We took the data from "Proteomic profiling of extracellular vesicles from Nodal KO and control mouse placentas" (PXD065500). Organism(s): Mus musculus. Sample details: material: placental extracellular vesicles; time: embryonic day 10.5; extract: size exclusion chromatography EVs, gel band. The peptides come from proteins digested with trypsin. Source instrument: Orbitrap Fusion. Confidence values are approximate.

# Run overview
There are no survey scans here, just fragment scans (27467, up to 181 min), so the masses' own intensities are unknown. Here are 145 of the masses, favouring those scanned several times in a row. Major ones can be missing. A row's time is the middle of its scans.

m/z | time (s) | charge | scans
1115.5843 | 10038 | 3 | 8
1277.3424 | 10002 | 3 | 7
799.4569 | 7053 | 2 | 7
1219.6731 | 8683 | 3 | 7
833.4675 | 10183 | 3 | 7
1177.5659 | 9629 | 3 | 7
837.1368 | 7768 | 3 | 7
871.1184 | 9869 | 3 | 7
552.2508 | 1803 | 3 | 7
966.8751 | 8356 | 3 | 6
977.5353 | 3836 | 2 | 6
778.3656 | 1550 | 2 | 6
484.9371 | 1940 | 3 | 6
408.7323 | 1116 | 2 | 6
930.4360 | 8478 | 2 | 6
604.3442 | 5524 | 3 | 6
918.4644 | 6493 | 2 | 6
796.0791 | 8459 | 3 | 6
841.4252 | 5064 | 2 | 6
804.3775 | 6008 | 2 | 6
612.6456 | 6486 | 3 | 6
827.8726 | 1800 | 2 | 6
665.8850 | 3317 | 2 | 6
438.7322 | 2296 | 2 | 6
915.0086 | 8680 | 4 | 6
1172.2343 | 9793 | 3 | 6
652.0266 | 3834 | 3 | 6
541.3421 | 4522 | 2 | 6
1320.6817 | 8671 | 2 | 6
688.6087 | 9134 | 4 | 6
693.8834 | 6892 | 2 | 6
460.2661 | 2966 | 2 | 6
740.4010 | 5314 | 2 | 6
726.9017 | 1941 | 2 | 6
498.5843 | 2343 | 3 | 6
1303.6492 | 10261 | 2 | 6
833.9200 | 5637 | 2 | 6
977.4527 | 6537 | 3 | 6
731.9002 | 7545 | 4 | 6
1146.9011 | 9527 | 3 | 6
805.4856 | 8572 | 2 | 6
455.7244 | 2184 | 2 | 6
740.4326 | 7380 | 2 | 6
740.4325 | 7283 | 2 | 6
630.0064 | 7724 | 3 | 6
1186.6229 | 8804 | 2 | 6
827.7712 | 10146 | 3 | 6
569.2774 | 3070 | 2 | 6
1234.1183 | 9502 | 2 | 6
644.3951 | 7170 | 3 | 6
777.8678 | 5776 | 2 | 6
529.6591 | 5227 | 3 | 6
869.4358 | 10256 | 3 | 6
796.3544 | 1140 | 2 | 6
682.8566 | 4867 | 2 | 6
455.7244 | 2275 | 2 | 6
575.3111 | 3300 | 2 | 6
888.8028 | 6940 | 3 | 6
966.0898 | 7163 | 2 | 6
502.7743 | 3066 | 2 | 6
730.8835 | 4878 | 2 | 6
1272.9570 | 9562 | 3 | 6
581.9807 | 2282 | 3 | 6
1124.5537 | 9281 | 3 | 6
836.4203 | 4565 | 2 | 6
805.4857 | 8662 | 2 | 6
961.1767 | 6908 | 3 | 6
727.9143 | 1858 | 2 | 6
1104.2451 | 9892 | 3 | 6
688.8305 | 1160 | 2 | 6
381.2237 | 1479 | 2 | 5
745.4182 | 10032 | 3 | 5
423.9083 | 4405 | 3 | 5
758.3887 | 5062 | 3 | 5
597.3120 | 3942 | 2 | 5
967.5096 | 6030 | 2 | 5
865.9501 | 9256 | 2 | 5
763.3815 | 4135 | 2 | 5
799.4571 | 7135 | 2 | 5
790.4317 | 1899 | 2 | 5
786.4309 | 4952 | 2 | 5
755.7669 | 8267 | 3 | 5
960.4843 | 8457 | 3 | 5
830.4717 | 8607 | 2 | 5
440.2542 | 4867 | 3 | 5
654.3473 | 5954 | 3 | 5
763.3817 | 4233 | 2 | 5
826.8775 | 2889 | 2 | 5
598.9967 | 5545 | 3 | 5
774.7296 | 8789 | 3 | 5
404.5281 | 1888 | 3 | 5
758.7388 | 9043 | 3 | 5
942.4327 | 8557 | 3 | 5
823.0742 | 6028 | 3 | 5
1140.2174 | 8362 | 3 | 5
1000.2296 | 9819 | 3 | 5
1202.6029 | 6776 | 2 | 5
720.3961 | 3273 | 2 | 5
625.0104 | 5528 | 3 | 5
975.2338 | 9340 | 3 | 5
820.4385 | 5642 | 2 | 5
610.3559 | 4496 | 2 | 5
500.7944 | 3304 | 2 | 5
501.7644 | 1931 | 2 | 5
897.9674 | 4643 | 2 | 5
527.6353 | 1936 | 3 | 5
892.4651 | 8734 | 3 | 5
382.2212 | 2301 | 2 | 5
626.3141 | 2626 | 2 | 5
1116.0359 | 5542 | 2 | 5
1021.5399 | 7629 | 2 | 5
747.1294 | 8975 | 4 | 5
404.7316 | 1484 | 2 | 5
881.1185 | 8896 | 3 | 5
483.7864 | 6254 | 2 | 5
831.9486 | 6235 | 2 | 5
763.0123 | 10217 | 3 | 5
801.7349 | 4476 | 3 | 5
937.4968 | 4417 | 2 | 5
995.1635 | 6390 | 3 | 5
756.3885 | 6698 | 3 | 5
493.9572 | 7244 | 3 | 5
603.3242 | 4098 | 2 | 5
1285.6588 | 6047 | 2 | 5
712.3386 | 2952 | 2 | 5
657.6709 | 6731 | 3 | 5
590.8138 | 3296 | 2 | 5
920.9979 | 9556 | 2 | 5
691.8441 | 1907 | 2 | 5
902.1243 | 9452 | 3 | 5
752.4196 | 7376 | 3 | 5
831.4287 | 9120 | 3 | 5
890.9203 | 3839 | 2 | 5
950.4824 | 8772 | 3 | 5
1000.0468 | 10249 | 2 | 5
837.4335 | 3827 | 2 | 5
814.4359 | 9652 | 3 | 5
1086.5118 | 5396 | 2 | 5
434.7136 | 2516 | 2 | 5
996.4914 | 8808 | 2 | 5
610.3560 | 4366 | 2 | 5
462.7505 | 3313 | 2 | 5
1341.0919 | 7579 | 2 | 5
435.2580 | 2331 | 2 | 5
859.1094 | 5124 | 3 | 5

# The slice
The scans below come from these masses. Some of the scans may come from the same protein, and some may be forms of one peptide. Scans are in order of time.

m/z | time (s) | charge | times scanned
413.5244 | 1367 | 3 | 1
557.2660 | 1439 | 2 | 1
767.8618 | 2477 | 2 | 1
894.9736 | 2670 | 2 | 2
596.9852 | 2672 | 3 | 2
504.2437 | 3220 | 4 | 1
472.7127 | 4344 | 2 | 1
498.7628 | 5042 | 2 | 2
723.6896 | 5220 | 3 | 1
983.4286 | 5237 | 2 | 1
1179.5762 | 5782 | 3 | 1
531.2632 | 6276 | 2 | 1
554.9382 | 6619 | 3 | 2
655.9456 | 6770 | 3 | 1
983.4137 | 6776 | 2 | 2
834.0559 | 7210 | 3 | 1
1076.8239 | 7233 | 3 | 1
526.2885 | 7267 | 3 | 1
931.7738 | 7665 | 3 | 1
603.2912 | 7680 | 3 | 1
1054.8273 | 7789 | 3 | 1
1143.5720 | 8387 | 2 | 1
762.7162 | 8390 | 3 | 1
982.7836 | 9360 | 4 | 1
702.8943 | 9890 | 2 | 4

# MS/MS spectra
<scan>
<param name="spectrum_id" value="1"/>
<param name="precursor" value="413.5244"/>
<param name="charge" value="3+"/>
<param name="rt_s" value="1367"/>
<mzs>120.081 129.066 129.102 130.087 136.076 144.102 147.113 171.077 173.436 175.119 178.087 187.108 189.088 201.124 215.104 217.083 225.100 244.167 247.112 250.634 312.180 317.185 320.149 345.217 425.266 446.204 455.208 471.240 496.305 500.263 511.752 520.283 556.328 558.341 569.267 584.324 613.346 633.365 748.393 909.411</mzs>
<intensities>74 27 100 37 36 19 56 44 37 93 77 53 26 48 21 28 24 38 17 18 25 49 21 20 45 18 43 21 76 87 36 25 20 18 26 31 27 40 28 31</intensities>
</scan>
Call: TDLC[+58.0055]DHALHR (0.90)
Source protein: Protein canopy homolog 2 (Cnpy2, Q9QXT0)
Annotated peaks:
* 175.119 = y1
* 189.088 = a2
* 217.083 = b2
* 312.180 = y2
* 317.185 = y5^2
* 425.266 = y3
* 446.204 = y7-18^2
* 455.208 = y7^2
* 496.305 = y4
* 511.752 = y8^2
* 569.267 = y9^2
* 633.365 = y5
* 748.393 = y6
* 909.411 = y7

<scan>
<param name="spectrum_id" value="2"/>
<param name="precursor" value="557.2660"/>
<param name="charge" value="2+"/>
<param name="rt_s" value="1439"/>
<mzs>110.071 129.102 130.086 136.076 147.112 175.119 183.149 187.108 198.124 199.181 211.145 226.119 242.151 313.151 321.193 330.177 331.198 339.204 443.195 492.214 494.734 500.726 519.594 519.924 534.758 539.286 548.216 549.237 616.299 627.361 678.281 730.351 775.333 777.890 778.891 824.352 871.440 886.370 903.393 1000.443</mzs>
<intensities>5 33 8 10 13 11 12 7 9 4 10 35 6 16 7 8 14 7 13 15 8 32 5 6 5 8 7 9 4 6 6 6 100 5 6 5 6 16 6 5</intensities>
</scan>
Call: LPQPEGC[+58.0055]PSK (0.90)
Source protein: Inactive tyrosine-protein kinase 7 (Ptk7, Q8BKG3)
Annotated peaks:
* 129.102 = y1-18
* 130.086 = y1-17
* 147.112 = y1
* 183.149 = a2
* 198.124 = int PQ-28
* 211.145 = b2
* 226.119 = int PQ
* 321.193 = b3-18
* 331.198 = y3
* 339.204 = b3
* 443.195 = y8-18^2
* 492.214 = y4
* 500.726 = y9^2
* 549.237 = y5
* 678.281 = y6
* 775.333 = y7
* 886.370 = y8-17
* 903.393 = y8
* 1000.443 = y9

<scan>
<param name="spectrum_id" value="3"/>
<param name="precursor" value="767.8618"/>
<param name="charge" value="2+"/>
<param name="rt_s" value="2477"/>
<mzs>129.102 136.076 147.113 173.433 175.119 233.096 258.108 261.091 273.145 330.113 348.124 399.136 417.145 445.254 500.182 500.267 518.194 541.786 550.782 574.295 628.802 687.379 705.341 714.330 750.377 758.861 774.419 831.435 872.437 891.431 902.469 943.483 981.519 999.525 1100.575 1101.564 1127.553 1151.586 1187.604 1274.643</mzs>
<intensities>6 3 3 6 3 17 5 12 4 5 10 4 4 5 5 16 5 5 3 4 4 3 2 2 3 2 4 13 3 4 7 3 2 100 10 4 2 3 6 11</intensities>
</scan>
Call: C[+58.0055]VSSTPAGSIEAQAR (0.90)
Source protein: Inactive tyrosine-protein kinase 7 (Ptk7, Q8BKG3)
Annotated peaks:
* 175.119 = y1
* 233.096 = a2
* 261.091 = b2
* 330.113 = b3-18
* 348.124 = b3
* 417.145 = b4-18
* 445.254 = y4
* 500.267 = y10^2
* 518.194 = b5-18
* 541.786 = y11-18^2
* 574.295 = y5
* 687.379 = y6
* 758.861 = parent-18^2
* 774.419 = y7
* 831.435 = y8
* 902.469 = y9
* 981.519 = y10-18
* 999.525 = y10
* 1100.575 = y11
* 1101.564 = y11+i
* 1187.604 = y12
* 1274.643 = y13

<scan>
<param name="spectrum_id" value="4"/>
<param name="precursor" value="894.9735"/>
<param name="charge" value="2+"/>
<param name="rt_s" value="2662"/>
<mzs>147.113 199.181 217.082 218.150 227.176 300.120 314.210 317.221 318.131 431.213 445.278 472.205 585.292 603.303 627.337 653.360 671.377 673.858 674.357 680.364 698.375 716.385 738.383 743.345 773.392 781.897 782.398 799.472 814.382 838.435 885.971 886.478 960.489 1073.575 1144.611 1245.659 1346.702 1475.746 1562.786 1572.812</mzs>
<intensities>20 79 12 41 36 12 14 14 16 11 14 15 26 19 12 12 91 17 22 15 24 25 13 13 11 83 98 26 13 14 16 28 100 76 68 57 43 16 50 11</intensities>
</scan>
Call: LISETTAIC[+58.0055]KPEQVAK (0.90)
Source protein: 3-ketodihydrosphingosine reductase (Kdsr, Q6GV12)
Annotated peaks:
* 147.113 = y1
* 199.181 = a2
* 217.082 = int SE
* 218.150 = y2
* 227.176 = b2
* 300.120 = int SET-18
* 314.210 = b3
* 317.221 = y3
* 318.131 = int SET
* 431.213 = int ISET
* 445.278 = y4
* 627.337 = b6-18
* 653.360 = y6-18
* 671.377 = y6
* 673.858 = y12^2
* 674.357 = y12^2+i
* 698.375 = b7-18
* 716.385 = b7
* 738.383 = y13^2
* 781.897 = y14^2
* 782.398 = y14^2+i
* 799.472 = y7
* 838.435 = y15^2
* 885.971 = parent-18^2
* 886.478 = parent-18^2+i
* 960.489 = y8
* 1073.575 = y9
* 1144.611 = y10
* 1245.659 = y11
* 1346.702 = y12
* 1475.746 = y13
* 1562.786 = y14

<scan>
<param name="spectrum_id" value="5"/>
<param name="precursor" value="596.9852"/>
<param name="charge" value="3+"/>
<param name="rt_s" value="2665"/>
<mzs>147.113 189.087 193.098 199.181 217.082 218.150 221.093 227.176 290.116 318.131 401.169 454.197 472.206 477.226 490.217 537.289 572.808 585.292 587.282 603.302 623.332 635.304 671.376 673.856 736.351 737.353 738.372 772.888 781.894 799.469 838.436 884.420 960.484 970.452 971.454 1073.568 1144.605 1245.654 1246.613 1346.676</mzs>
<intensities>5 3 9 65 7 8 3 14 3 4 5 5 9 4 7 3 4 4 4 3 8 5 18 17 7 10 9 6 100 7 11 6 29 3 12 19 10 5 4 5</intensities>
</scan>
The same neutral mass as scan 4, in a different charge state and at about the same time. Shared peaks include scan 4's y8, y9, y10, y11, y12^2, y13^2, y14^2 and y15^2.
Call: LISETTAIC[+58.0055]KPEQVAK (0.90)
Source protein: 3-ketodihydrosphingosine reductase (Kdsr, Q6GV12)
Annotated peaks:
* 147.113 = y1
* 189.087 = int SE-28
* 199.181 = a2
* 217.082 = int SE
* 218.150 = y2
* 227.176 = b2
* 290.116 = int C[+58.0055]K
* 318.131 = int SET
* 537.289 = y9^2
* 572.808 = y10^2
* 623.332 = y11^2
* 671.376 = y6
* 673.856 = y12^2
* 738.372 = y13^2
* 772.888 = y14-18^2
* 781.894 = y14^2
* 799.469 = y7
* 838.436 = y15^2
* 960.484 = y8
* 1073.568 = y9
* 1144.605 = y10
* 1245.654 = y11

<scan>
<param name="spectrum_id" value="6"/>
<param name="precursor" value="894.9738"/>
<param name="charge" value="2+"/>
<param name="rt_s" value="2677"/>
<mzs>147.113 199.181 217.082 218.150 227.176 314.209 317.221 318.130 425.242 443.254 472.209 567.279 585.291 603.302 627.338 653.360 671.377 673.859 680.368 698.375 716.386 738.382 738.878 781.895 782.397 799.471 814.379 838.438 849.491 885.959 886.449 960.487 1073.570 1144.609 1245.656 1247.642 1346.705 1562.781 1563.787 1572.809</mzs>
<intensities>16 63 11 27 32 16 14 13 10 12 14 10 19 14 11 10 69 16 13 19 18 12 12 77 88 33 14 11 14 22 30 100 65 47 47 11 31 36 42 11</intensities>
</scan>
Same precursor as scan 4 and at about the same time. The peaks in common include scan 4's y10, y11, y12, y12^2, y13^2, y14, y14^2 and y15^2.
Call: LISETTAIC[+58.0055]KPEQVAK (0.90)
Source protein: 3-ketodihydrosphingosine reductase (Kdsr, Q6GV12)
Annotated peaks:
* 147.113 = y1
* 199.181 = a2
* 217.082 = int SE
* 218.150 = y2
* 227.176 = b2
* 314.209 = b3
* 317.221 = y3
* 318.130 = int SET
* 425.242 = b4-18
* 443.254 = b4
* 627.338 = b6-18
* 653.360 = y6-18
* 671.377 = y6
* 673.859 = y12^2
* 698.375 = b7-18
* 716.386 = b7
* 738.382 = y13^2
* 738.878 = y13^2+i
* 781.895 = y14^2
* 782.397 = y14^2+i
* 799.471 = y7
* 838.438 = y15^2
* 960.487 = y8
* 1073.570 = y9
* 1144.609 = y10
* 1245.656 = y11
* 1346.705 = y12
* 1562.781 = y14
* 1563.787 = y14+i

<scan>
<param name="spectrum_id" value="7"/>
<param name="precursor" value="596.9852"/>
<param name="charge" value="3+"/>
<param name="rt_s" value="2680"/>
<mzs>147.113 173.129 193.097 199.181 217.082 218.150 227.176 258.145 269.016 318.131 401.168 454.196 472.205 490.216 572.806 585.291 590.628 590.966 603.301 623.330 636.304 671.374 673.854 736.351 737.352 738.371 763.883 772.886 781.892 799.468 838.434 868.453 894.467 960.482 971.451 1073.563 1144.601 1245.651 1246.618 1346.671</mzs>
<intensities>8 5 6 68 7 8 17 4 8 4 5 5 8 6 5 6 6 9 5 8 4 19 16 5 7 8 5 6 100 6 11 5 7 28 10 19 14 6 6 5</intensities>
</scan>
Same precursor as scan 5 and at about the same time. Recurring here: scan 5's y10, y10^2, y11, y11^2, y12^2, y13^2, y14^2 and y15^2.
Call: LISETTAIC[+58.0055]KPEQVAK (0.90)
Source protein: 3-ketodihydrosphingosine reductase (Kdsr, Q6GV12)
Annotated peaks:
* 147.113 = y1
* 199.181 = a2
* 217.082 = int SE
* 218.150 = y2
* 227.176 = b2
* 318.131 = int SET
* 572.806 = y10^2
* 623.330 = y11^2
* 671.374 = y6
* 673.854 = y12^2
* 738.371 = y13^2
* 772.886 = y14-18^2
* 781.892 = y14^2
* 799.468 = y7
* 838.434 = y15^2
* 960.482 = y8
* 1073.563 = y9
* 1144.601 = y10
* 1245.651 = y11

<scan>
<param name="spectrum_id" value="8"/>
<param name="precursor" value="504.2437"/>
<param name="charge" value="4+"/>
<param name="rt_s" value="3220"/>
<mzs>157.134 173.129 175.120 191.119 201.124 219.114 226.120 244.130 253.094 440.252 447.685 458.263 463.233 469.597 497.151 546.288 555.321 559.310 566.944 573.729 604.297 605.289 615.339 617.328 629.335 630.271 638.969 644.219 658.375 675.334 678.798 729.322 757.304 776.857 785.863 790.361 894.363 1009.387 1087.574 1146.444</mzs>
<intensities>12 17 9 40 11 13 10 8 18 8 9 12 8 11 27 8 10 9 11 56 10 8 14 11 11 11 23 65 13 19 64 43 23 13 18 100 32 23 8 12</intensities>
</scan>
Call: VTDKLTPIHDHIFC[+58.0055]C[+58.0055]R (0.90)
Source protein: Proteasome subunit beta type-6 (Psmb6, Q60692)
Annotated peaks:
* 173.129 = a2
* 175.120 = y1
* 201.124 = b2
* 244.130 = int DK
* 253.094 = int HD
* 447.685 = y6^2
* 458.263 = int TDKL
* 463.233 = int PIHD
* 497.151 = y3
* 566.944 = y13^3
* 573.729 = y8^2
* 605.289 = y14^3
* 629.335 = b11^2
* 630.271 = y9^2
* 638.969 = y15^3
* 644.219 = y4
* 658.375 = b6
* 678.798 = y10^2
* 729.322 = y11^2
* 757.304 = y5
* 776.857 = y12-18^2
* 785.863 = y12^2
* 894.363 = y6
* 1009.387 = y7
* 1146.444 = y8

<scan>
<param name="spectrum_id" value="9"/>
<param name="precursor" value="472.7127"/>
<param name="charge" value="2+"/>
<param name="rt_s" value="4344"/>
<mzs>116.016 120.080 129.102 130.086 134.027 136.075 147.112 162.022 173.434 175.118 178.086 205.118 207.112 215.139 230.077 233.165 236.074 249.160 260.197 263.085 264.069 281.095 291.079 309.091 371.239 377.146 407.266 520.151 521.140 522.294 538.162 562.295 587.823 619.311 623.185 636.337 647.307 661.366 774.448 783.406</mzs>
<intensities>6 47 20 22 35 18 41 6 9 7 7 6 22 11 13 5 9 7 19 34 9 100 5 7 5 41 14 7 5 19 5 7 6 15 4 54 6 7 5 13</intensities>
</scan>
Call: C[+58.0055]FNDFIK (0.90)
Source protein: Large neutral amino acids transporter small subunit 2 (Slc7a8, Q9QXW9)
Annotated peaks:
* 120.080 = imm(F)
* 129.102 = y1-18
* 130.086 = y1-17
* 134.027 = a1
* 147.112 = y1
* 230.077 = int ND
* 260.197 = y2
* 281.095 = a2
* 291.079 = b2-18
* 309.091 = b2
* 377.146 = int FND
* 407.266 = y3
* 520.151 = b4-18
* 521.140 = b4-17
* 522.294 = y4
* 538.162 = b4
* 619.311 = y5-17
* 636.337 = y5
* 783.406 = y6

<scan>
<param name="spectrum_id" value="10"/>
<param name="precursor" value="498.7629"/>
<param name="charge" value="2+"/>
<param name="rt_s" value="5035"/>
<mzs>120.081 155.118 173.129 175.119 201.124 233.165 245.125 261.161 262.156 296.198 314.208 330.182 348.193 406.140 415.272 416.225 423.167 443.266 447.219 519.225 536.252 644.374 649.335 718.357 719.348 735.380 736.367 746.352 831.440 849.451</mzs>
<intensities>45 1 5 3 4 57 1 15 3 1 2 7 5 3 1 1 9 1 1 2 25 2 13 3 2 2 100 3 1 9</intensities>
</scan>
Call: FLSILC[+58.0055]SR (0.90)
Source protein: Annexin A4 (Anxa4, P97429)
Annotated peaks:
* 120.081 = imm(F)
* 173.129 = int LS-28
* 175.119 = y1
* 201.124 = int LS
* 233.165 = a2
* 245.125 = y2-17
* 261.161 = b2
* 296.198 = int LSI-18
* 314.208 = int LSI
* 330.182 = b3-18
* 348.193 = b3
* 406.140 = y3-17
* 416.225 = y7-18^2
* 423.167 = y3
* 443.266 = b4-18
* 519.225 = y4-17
* 536.252 = y4
* 649.335 = y5
* 718.357 = y6-18
* 719.348 = y6-17
* 735.380 = b6
* 736.367 = y6
* 831.440 = y7-18
* 849.451 = y7

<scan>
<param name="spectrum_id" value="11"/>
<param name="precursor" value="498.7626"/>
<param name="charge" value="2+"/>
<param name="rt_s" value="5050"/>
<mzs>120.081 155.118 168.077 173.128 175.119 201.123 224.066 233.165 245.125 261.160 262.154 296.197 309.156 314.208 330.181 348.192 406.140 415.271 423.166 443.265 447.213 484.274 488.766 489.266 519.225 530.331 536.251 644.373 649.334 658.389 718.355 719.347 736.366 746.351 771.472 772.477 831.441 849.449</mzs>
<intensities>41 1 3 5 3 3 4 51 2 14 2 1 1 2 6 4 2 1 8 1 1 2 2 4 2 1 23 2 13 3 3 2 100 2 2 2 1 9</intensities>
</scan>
The same precursor as scan 10 and at about the same time. The peaks in common include scan 10's b2, b3, y1, y3, y4, y5, y6 and y7.
Call: FLSILC[+58.0055]SR (0.90)
Source protein: Annexin A4 (Anxa4, P97429)
Annotated peaks:
* 120.081 = imm(F)
* 173.128 = int LS-28
* 175.119 = y1
* 201.123 = int LS
* 233.165 = a2
* 245.125 = y2-17
* 261.160 = b2
* 262.154 = y2
* 296.197 = int LSI-18
* 314.208 = int LSI
* 330.181 = b3-18
* 348.192 = b3
* 406.140 = y3-17
* 423.166 = y3
* 443.265 = b4-18
* 519.225 = y4-17
* 536.251 = y4
* 649.334 = y5
* 718.355 = y6-18
* 719.347 = y6-18+i
* 736.366 = y6
* 831.441 = y7-18
* 849.449 = y7

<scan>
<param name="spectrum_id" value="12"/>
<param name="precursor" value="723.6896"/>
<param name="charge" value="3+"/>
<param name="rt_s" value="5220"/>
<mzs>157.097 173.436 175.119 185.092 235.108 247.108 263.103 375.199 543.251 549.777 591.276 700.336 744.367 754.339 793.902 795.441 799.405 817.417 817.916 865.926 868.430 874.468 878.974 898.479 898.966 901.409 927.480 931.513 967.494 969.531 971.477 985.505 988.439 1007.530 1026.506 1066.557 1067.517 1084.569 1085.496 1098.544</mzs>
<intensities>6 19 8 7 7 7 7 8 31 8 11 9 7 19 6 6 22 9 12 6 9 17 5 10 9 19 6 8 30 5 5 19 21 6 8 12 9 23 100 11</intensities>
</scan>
Call: KPVVDC[+58.0055]VVSVPSFYTDAER (0.90)
Source protein: Heat shock 70 kDa protein 4 (Hspa4, Q61316)
Annotated peaks:
* 157.097 = int PS-28
* 175.119 = y1
* 185.092 = int PS
* 235.108 = int SF
* 375.199 = y3
* 543.251 = y9^2
* 591.276 = y5
* 700.336 = b6
* 754.339 = y6
* 799.405 = b7
* 898.479 = b8
* 901.409 = y7
* 967.494 = b9-18
* 985.505 = b9
* 988.439 = y8
* 1066.557 = b10-18
* 1084.569 = b10
* 1085.496 = y9

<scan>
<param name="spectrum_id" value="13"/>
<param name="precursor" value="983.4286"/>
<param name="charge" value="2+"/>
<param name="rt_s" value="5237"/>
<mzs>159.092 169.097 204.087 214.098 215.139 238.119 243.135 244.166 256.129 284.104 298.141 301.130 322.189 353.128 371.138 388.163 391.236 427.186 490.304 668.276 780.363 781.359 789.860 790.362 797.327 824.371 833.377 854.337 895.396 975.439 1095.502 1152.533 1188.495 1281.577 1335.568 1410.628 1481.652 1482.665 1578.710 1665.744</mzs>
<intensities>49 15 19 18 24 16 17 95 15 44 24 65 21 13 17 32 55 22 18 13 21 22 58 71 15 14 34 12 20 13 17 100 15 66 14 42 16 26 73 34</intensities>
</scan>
Call: WNSPAEEGLSDC[+58.0055]EVFPK (0.90)
Source protein: Heat shock 70 kDa protein 4 (Hspa4, Q61316)
Annotated peaks:
* 159.092 = imm(W)
* 169.097 = int PA
* 238.119 = int SPA-18
* 244.166 = y2
* 256.129 = int SPA
* 284.104 = b2-17
* 298.141 = int PAE
* 301.130 = b2
* 371.138 = b3-17
* 388.163 = b3
* 391.236 = y3
* 427.186 = int PAEE
* 490.304 = y4
* 668.276 = b6-17
* 780.363 = y6
* 789.860 = y14^2
* 790.362 = y14^2+i
* 797.327 = b7-17
* 824.371 = y15-18^2
* 833.377 = y15^2
* 854.337 = b8-17
* 895.396 = y7
* 1095.502 = y9
* 1152.533 = y10
* 1281.577 = y11
* 1410.628 = y12
* 1481.652 = y13
* 1482.665 = y13+i
* 1578.710 = y14
* 1665.744 = y15

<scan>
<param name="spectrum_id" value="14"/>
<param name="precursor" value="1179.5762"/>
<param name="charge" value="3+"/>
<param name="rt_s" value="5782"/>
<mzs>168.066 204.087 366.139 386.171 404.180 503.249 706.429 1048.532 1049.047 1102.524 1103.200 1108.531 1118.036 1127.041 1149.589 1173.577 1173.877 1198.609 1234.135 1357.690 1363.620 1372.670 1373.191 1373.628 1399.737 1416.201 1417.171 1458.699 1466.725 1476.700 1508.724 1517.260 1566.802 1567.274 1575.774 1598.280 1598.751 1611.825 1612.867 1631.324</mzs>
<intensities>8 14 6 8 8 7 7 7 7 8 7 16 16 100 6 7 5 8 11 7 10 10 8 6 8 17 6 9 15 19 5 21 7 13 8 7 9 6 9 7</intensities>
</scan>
Call: SSTGAVTTSNYANWVQEKPDHLFTGLIGGTNNR via the M+1 peak (0.90)
Source protein: Anti-human Langerin 2G3 lambda chain (G0YP42)
Annotated peaks:
* 386.171 = b5-18
* 404.180 = b5
* 503.249 = b6
* 1048.532 = y19^2
* 1049.047 = y19^2+i
* 1149.589 = y11
* 1173.577 = parent-17^3
* 1198.609 = y21^2
* 1234.135 = y22^2
* 1372.670 = y24^2
* 1373.191 = y24^2+i
* 1399.737 = y13
* 1416.201 = y25^2
* 1466.725 = y26^2
* 1508.724 = y27-17^2
* 1517.260 = y27^2
* 1566.802 = y28^2
* 1567.274 = b30^2
* 1611.825 = y15

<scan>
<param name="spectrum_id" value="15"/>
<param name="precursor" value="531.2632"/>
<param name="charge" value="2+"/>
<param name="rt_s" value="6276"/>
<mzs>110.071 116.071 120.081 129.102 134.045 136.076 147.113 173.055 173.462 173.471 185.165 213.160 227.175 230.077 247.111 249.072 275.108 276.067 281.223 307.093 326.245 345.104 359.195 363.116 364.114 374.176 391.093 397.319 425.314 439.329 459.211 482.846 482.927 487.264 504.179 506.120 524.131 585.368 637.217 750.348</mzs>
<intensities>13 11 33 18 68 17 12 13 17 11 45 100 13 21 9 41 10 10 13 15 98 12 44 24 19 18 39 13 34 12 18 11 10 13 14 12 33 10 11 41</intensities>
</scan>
Call: VLLVLC[+58.0055]GGDD (0.90)
Source protein: Annexin A4 (Anxa4, P97429)
Annotated peaks:
* 134.045 = y1
* 173.055 = int GD
* 185.165 = a2
* 213.160 = b2
* 227.175 = int LL
* 230.077 = int GGD
* 247.111 = int LC[+58.0055]-28
* 249.072 = y2
* 275.108 = int LC[+58.0055]
* 276.067 = int C[+58.0055]GG
* 326.245 = b3
* 345.104 = y4-18
* 363.116 = y4
* 374.176 = int VLC[+58.0055]
* 391.093 = int C[+58.0055]GGD
* 397.319 = a4
* 425.314 = b4
* 439.329 = int LLVL
* 487.264 = int LVLC[+58.0055]
* 506.120 = y5-18
* 524.131 = y5
* 637.217 = y6

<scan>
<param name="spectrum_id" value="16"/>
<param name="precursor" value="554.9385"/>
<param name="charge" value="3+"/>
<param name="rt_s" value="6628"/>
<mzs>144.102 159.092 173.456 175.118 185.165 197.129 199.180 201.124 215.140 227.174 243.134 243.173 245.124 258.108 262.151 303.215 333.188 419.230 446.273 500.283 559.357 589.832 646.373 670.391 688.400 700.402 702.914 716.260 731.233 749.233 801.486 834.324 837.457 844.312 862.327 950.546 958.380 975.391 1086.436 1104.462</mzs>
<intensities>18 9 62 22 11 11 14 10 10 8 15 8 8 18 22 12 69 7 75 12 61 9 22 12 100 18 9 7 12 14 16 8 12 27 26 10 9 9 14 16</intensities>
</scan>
Call: GAGTDEGC[+58.0055]LIEILASR (0.90)
Source protein: Annexin A4 (Anxa4, P97429)
Annotated peaks:
* 175.118 = y1
* 199.180 = int LI-28
* 215.140 = int IE-28
* 227.174 = int LI
* 243.134 = int IE
* 245.124 = y2-17
* 262.151 = y2
* 333.188 = y3
* 446.273 = y4
* 559.357 = y5
* 670.391 = y6-18
* 688.400 = y6
* 731.233 = b8-18
* 749.233 = b8
* 801.486 = y7
* 834.324 = a9
* 844.312 = b9-18
* 862.327 = b9
* 1086.436 = b11-18
* 1104.462 = b11

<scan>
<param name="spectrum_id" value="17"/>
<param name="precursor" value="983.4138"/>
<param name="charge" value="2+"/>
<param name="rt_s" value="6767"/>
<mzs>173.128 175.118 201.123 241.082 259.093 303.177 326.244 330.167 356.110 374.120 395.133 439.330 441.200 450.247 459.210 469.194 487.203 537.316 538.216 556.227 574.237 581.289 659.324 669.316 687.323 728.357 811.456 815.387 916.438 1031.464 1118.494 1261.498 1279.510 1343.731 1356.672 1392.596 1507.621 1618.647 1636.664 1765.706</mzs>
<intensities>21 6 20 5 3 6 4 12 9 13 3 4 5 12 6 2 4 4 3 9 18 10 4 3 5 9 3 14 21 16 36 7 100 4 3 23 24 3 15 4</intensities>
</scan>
Call: SLEEDIC[+58.0055]SDTSFMFQR (0.90)
Source protein: Annexin A4 (Anxa4, P97429)
Annotated peaks:
* 173.128 = a2
* 175.118 = y1
* 201.123 = b2
* 241.082 = int EE-18
* 259.093 = int EE
* 303.177 = y2
* 330.167 = b3
* 356.110 = int EED-18
* 374.120 = int EED
* 441.200 = b4-18
* 450.247 = y3
* 459.210 = b4
* 487.203 = int LEED
* 556.227 = b5-18
* 574.237 = b5
* 581.289 = y4
* 659.324 = a6
* 669.316 = b6-18
* 687.323 = b6
* 728.357 = y5
* 815.387 = y6
* 916.438 = y7
* 1031.464 = y8
* 1118.494 = y9
* 1261.498 = y10-18
* 1279.510 = y10
* 1392.596 = y11
* 1507.621 = y12
* 1618.647 = y13-18
* 1636.664 = y13
* 1765.706 = y14

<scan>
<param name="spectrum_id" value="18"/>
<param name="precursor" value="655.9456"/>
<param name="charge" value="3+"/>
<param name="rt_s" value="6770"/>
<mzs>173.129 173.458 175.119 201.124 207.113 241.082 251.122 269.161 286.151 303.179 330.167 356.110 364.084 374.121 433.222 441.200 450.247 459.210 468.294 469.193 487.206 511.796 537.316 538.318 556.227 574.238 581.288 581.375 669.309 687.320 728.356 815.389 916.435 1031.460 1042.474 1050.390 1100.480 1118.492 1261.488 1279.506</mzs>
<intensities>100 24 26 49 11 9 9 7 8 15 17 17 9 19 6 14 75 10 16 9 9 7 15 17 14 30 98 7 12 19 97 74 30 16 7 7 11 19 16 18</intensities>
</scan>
Same neutral mass as scan 17, at another charge and at about the same time. Shared peaks include that scan's y3, y4, y5, y6, y7, y8, y9 and y10.
Call: SLEEDIC[+58.0055]SDTSFMFQR (0.90)
Source protein: Annexin A4 (Anxa4, P97429)
Annotated peaks:
* 173.129 = a2
* 175.119 = y1
* 201.124 = b2
* 286.151 = y2-17
* 303.179 = y2
* 330.167 = b3
* 356.110 = int EED-18
* 364.084 = int C[+58.0055]SD
* 374.121 = int EED
* 433.222 = y3-17
* 441.200 = b4-18
* 450.247 = y3
* 459.210 = b4
* 487.206 = int LEED
* 556.227 = b5-18
* 574.238 = b5
* 581.288 = y4
* 669.309 = b6-18
* 687.320 = b6
* 728.356 = y5
* 815.389 = y6
* 916.435 = y7
* 1031.460 = y8
* 1050.390 = b9
* 1100.480 = y9-18
* 1118.492 = y9
* 1279.506 = y10

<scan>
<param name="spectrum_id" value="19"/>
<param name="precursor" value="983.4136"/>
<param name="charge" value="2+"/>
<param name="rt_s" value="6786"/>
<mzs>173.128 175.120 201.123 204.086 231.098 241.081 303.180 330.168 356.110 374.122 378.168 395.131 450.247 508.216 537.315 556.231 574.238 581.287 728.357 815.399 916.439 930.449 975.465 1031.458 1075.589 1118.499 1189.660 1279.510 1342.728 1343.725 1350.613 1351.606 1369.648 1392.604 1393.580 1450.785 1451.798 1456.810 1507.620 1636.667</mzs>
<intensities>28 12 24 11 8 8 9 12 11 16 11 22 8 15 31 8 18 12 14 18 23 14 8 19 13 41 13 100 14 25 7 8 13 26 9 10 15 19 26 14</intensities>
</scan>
The same precursor as scan 17 and at about the same time. The peaks in common include scan 17's y6, y7, y8, y9, y10, y11, y12 and y13.
Call: SLEEDIC[+58.0055]SDTSFMFQR (0.90)
Source protein: Annexin A4 (Anxa4, P97429)
Annotated peaks:
* 173.128 = a2
* 175.120 = y1
* 201.123 = b2
* 303.180 = y2
* 330.168 = b3
* 356.110 = int EED-18
* 374.122 = int EED
* 450.247 = y3
* 556.231 = b5-18
* 574.238 = b5
* 581.287 = y4
* 728.357 = y5
* 815.399 = y6
* 916.439 = y7
* 1031.458 = y8
* 1118.499 = y9
* 1279.510 = y10
* 1392.604 = y11
* 1507.620 = y12
* 1636.667 = y13

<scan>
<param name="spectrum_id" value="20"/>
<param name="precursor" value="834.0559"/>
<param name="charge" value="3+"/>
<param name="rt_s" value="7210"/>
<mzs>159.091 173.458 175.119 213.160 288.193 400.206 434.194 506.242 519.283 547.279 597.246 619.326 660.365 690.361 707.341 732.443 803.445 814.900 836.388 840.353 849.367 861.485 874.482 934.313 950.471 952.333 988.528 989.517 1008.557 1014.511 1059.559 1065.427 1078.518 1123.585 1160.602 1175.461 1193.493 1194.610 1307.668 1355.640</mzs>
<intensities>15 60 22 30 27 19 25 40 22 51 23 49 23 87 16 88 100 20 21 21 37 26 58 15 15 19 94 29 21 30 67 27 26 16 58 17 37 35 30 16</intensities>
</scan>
Call: EGMTKDEC[+58.0055]LQFTANALALAMER (0.90)
Source protein: Proteasome subunit beta type-6 (Psmb6, Q60692)
Annotated peaks:
* 175.119 = y1
* 506.242 = y4
* 597.246 = b10^2
* 619.326 = y5
* 690.361 = y6
* 803.445 = y7
* 840.353 = b15-18^2
* 849.367 = b15^2
* 874.482 = y8
* 934.313 = b8-18
* 952.333 = b8
* 988.528 = y9
* 989.517 = y9+i
* 1059.559 = y10
* 1065.427 = b9
* 1160.602 = y11
* 1175.461 = b10-18
* 1193.493 = b10
* 1307.668 = y12

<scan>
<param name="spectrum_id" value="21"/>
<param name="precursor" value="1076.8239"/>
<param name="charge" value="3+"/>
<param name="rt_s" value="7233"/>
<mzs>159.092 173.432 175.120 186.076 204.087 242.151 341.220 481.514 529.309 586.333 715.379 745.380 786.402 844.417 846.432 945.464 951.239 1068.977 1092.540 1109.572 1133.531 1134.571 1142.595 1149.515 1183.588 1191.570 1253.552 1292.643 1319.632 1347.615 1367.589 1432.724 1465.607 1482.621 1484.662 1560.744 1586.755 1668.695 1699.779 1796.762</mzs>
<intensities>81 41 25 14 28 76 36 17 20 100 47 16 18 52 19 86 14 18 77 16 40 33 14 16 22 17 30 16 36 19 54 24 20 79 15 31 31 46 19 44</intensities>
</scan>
Call: LQVFDKDTGEWLGAWDNC[+58.0055]FTEEGPSAVR (0.90)
Source protein: NHL repeat-containing protein 3 (Nhlrc3, Q8CCH2)
Annotated peaks:
* 159.092 = imm(W)
* 175.120 = y1
* 242.151 = b2
* 341.220 = b3
* 529.309 = y5
* 586.333 = y6
* 715.379 = y7
* 745.380 = b13^2
* 844.417 = y8
* 846.432 = b7
* 945.464 = y9
* 1068.977 = b18^2
* 1092.540 = y10
* 1133.531 = b10
* 1253.552 = y11
* 1319.632 = b11
* 1367.589 = y12
* 1432.724 = b12
* 1465.607 = y13-17
* 1482.621 = y13
* 1560.744 = b14
* 1668.695 = y14
* 1796.762 = y16

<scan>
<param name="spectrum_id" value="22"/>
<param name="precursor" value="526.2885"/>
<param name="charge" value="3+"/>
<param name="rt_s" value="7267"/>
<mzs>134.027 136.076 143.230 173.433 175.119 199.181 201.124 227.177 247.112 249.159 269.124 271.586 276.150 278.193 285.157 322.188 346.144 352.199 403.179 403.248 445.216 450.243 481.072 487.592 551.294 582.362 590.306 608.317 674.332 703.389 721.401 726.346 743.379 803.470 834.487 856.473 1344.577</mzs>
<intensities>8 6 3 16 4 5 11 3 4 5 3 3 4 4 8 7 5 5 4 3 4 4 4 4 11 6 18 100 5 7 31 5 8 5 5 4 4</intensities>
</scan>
Call: VGQLLAC[+58.0055]LIGTQFR (0.90)
Source protein: Myeloperoxidase (Mpo, P11247)
Annotated peaks:
* 175.119 = y1
* 199.181 = int LL-28
* 227.177 = int LL
* 276.150 = y4^2
* 285.157 = b3
* 322.188 = y2
* 346.144 = int LAC[+58.0055]
* 352.199 = y6-18^2
* 445.216 = int C[+58.0055]LIG
* 450.243 = y3
* 551.294 = y4
* 582.362 = b6
* 608.317 = y5
* 703.389 = y6-18
* 721.401 = y6
* 726.346 = b7-17
* 743.379 = b7
* 834.487 = y7

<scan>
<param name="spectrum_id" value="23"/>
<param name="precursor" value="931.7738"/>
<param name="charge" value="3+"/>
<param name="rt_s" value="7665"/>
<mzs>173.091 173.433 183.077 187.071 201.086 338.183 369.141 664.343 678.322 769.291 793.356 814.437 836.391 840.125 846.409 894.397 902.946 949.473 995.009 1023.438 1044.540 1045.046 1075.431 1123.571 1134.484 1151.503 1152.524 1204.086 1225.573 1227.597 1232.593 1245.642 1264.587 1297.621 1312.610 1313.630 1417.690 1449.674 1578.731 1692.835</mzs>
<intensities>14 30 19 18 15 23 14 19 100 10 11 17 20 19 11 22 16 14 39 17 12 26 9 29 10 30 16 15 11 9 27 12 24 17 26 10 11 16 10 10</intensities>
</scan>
Call: EAEGC[+58.0055]GTVALLLEHSFELGDGANFQK (0.90)
Source protein: ER membrane protein complex subunit 10 (Emc10, Q3TAS6)
Annotated peaks:
* 173.091 = a2
* 183.077 = b2-18
* 187.071 = int EG
* 201.086 = b2
* 369.141 = b4-18
* 664.343 = y6
* 836.391 = y8
* 846.409 = y15^2
* 902.946 = y16^2
* 949.473 = y9
* 995.009 = y18^2
* 1044.540 = y19^2
* 1045.046 = y19^2+i
* 1123.571 = y21^2
* 1204.086 = y22^2
* 1225.573 = y11
* 1232.593 = y23^2
* 1312.610 = y12
* 1313.630 = y12+i
* 1449.674 = y13
* 1578.731 = y14

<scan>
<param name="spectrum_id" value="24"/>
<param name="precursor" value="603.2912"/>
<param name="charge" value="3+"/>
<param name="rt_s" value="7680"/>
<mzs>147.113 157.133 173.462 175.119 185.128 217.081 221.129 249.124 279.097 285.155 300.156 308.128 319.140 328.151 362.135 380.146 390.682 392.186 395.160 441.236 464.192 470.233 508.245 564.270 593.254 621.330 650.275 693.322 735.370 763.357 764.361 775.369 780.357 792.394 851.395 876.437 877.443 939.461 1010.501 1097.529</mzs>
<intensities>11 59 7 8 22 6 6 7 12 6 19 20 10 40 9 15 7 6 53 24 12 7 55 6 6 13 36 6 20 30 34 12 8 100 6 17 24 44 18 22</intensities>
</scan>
Call: ALYDTFSAFGNILSC[+58.0055]K (0.90)
Source protein: Polyadenylate-binding protein 1 (Pabpc1, P29341)
Annotated peaks:
* 147.113 = y1
* 157.133 = a2
* 185.128 = b2
* 217.081 = int DT
* 221.129 = int TF-28
* 249.124 = int TF
* 279.097 = int YD
* 285.155 = int GNI
* 308.128 = y2
* 319.140 = int FGN
* 362.135 = int LSC[+58.0055]
* 380.146 = int YDT
* 392.186 = int LYD
* 395.160 = y3
* 470.233 = y8^2
* 508.245 = y4
* 564.270 = b5
* 621.330 = y5
* 693.322 = b6-18
* 735.370 = y6
* 775.369 = y7-17
* 780.357 = b7-18
* 792.394 = y7
* 851.395 = b8-18
* 939.461 = y8
* 1010.501 = y9
* 1097.529 = y10

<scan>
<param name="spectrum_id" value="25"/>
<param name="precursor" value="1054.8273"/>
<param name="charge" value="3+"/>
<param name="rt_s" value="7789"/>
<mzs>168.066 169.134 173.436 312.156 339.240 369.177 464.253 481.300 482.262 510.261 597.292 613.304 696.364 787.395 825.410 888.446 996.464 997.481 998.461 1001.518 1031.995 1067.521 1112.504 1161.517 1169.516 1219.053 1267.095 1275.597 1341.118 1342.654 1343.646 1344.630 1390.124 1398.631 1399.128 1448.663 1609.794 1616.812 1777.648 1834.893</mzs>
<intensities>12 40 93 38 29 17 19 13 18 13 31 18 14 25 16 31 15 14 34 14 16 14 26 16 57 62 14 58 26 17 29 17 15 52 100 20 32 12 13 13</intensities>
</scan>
Call: LGPVDMLVNC[+58.0055]AGTSMSGKFEELEVSSFEK (0.90)
Source protein: 3-ketodihydrosphingosine reductase (Kdsr, Q6GV12)
Annotated peaks:
* 312.156 = int PVD
* 369.177 = int GPVD
* 464.253 = b5-18
* 482.262 = b5
* 510.261 = y4
* 597.292 = y5
* 613.304 = b6
* 696.364 = y6
* 825.410 = y7
* 996.464 = y18^2
* 1031.995 = y19^2
* 1067.521 = y9
* 1112.504 = y20^2
* 1219.053 = y22^2
* 1267.095 = y23-17^2
* 1275.597 = y23^2
* 1341.118 = y24^2
* 1343.646 = y11
* 1344.630 = y11+i
* 1390.124 = y25-17^2
* 1398.631 = y25^2
* 1399.128 = y25^2+i

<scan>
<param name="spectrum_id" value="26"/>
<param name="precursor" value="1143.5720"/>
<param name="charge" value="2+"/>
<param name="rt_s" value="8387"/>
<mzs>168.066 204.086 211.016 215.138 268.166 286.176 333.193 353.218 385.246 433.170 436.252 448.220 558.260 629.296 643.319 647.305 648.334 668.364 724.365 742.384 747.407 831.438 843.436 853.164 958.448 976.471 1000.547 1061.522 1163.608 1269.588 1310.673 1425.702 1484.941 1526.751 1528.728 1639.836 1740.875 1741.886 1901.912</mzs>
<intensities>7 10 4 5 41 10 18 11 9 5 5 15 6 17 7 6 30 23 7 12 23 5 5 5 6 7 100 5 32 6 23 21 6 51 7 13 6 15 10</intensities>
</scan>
Call: ATLVC[+58.0055]TITDFYPGVVTVDWK (0.90)
Source protein: Anti-human Langerin 2G3 lambda chain (G0YP42)
Annotated peaks:
* 215.138 = int TL
* 268.166 = b3-18
* 286.176 = b3
* 333.193 = y2
* 353.218 = int PGVV
* 385.246 = b4
* 448.220 = y3
* 629.296 = b6-18
* 647.305 = b6
* 648.334 = y5
* 742.384 = b7-18
* 747.407 = y6
* 843.436 = b8-18
* 958.448 = b9-18
* 976.471 = b9
* 1000.547 = y9
* 1163.608 = y10
* 1310.673 = y11
* 1425.702 = y12
* 1526.751 = y13
* 1639.836 = y14
* 1740.875 = y15
* 1901.912 = y16

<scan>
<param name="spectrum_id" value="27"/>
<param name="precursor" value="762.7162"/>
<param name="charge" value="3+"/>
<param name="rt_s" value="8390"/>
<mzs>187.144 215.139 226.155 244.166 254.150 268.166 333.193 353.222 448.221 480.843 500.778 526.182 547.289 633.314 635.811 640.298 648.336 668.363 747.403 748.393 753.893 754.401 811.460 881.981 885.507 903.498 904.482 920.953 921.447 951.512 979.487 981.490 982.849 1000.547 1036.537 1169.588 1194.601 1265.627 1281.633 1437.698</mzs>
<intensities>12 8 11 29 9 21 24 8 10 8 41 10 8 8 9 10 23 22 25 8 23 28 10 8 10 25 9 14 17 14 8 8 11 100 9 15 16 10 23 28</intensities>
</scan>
Same neutral mass as scan 26, in a different charge state and at about the same time. Shared peaks include that scan's y2, y3, y5, y6 and y9.
Call: ATLVC[+58.0055]TITDFYPGVVTVDWK (0.90)
Source protein: Anti-human Langerin 2G3 lambda chain (G0YP42)
Annotated peaks:
* 187.144 = int TL-28
* 215.139 = int TL
* 254.150 = int PGV
* 268.166 = b3-18
* 333.193 = y2
* 353.222 = int PGVV
* 448.221 = y3
* 500.778 = y9^2
* 547.289 = y4
* 648.336 = y5
* 747.403 = y6
* 903.498 = y8
* 1000.547 = y9

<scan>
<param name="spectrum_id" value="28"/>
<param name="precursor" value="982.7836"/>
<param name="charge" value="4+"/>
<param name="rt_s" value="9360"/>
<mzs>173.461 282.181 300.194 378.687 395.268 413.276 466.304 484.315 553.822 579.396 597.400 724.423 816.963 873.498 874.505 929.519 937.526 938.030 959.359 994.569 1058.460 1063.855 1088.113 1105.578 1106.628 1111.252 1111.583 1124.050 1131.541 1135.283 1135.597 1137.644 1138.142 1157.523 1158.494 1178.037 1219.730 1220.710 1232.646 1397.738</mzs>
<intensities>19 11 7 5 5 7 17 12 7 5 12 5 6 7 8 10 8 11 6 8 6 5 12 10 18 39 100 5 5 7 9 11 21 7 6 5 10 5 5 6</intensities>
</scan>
Call: LSVLLAPPSGSIGDC[+58.0055]SVVSTIQLADQVLPHLLEVDRK (0.90)
Source protein: NHL repeat-containing protein 3 (Nhlrc3, Q8CCH2)
Annotated peaks:
* 282.181 = b3-18
* 300.194 = b3
* 395.268 = b4-18
* 413.276 = b4
* 553.822 = y9^2
* 579.396 = b6-18
* 597.400 = b6
* 816.963 = y14^2
* 873.498 = y15^2
* 937.526 = y16^2
* 938.030 = y16^2+i
* 1088.113 = y19^2
* 1106.628 = y9
* 1111.252 = y31^3
* 1111.583 = y31^3+i
* 1137.644 = y20^2
* 1138.142 = y20^2+i
* 1219.730 = y10

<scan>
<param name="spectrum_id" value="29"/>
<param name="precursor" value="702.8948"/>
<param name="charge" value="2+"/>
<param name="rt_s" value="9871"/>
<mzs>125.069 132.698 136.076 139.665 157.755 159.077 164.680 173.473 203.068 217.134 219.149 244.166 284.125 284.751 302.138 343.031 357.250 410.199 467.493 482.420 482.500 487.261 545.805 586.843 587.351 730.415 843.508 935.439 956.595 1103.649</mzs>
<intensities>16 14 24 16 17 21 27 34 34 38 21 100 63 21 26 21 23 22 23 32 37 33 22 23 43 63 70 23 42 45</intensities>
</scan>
Call: SGVGNIFIKNLDK (0.60); or other (0.40)
Source protein: Polyadenylate-binding protein 1 (Pabpc1, P29341), if the peptide is right
Annotated peaks: none

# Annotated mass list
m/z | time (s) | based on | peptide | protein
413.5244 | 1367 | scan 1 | TDLC[+58.0055]DHALHR | Cnpy2
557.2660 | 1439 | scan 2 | LPQPEGC[+58.0055]PSK | Ptk7
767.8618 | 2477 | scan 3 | C[+58.0055]VSSTPAGSIEAQAR | Ptk7
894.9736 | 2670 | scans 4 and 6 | LISETTAIC[+58.0055]KPEQVAK | Kdsr
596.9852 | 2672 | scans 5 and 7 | LISETTAIC[+58.0055]KPEQVAK | Kdsr
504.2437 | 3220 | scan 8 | VTDKLTPIHDHIFC[+58.0055]C[+58.0055]R | Psmb6
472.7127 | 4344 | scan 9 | C[+58.0055]FNDFIK | Slc7a8
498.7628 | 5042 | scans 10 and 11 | FLSILC[+58.0055]SR | Anxa4
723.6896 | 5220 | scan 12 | KPVVDC[+58.0055]VVSVPSFYTDAER | Hspa4
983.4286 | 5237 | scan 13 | WNSPAEEGLSDC[+58.0055]EVFPK | Hspa4
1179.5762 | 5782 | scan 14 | SSTGAVTTSNYANWVQEKPDHLFTGLIGGTNNR via the M+1 peak | Anti-human Langerin 2G3 lambda chain (G0YP42)
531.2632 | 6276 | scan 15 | VLLVLC[+58.0055]GGDD | Anxa4
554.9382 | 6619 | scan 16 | GAGTDEGC[+58.0055]LIEILASR | Anxa4
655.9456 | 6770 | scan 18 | SLEEDIC[+58.0055]SDTSFMFQR | Anxa4
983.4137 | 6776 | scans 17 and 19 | SLEEDIC[+58.0055]SDTSFMFQR | Anxa4
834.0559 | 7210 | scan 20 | EGMTKDEC[+58.0055]LQFTANALALAMER | Psmb6
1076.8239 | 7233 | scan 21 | LQVFDKDTGEWLGAWDNC[+58.0055]FTEEGPSAVR | Nhlrc3
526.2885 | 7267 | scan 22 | VGQLLAC[+58.0055]LIGTQFR | Mpo
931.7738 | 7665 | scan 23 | EAEGC[+58.0055]GTVALLLEHSFELGDGANFQK | Emc10
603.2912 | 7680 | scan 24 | ALYDTFSAFGNILSC[+58.0055]K | Pabpc1
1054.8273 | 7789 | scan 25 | LGPVDMLVNC[+58.0055]AGTSMSGKFEELEVSSFEK | Kdsr
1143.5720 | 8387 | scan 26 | ATLVC[+58.0055]TITDFYPGVVTVDWK | Anti-human Langerin 2G3 lambda chain (G0YP42)
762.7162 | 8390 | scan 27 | ATLVC[+58.0055]TITDFYPGVVTVDWK | Anti-human Langerin 2G3 lambda chain (G0YP42)
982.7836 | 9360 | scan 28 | LSVLLAPPSGSIGDC[+58.0055]SVVSTIQLADQVLPHLLEVDRK | Nhlrc3
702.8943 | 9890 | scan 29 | SGVGNIFIKNLDK (uncertain) | Pabpc1, if the peptide is right

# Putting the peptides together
- Scans 2 and 3: 2 peptides of Inactive tyrosine-protein kinase 7 (Ptk7, Q8BKG3). These scans cover residues 473-487 and 1018-1027 of its 1062 residues.
- Scans 4, 5, 6, 7 and 25: 2 peptides of 3-ketodihydrosphingosine reductase (Kdsr, Q6GV12). These scans cover residues 112-140 and 237-252 of its 332 residues.
- Scans 8 and 20: 2 peptides of Proteasome subunit beta type-6 (Psmb6, Q60692). These scans cover residues 63-78 and 178-199 of its 238 residues.
- Scans 10, 11, 15, 16, 17, 18 and 19: 4 peptides of Annexin A4 (Anxa4, P97429). These scans cover residues 101-116, 135-150, 193-200 and 310-319 of its 319 residues.
- Scans 12 and 13: 2 peptides of Heat shock 70 kDa protein 4 (Hspa4, Q61316). These scans cover residues 135-153 and 406-422 of its 841 residues.
- Scans 14, 26 and 27: 2 peptides of Anti-human Langerin 2G3 lambda chain (G0YP42). These scans cover residues 43-75 and 152-171 of its 234 residues.
- Scans 21 and 28: 2 peptides of NHL repeat-containing protein 3 (Nhlrc3, Q8CCH2). These scans cover residues 237-264 and 282-318 of its 347 residues.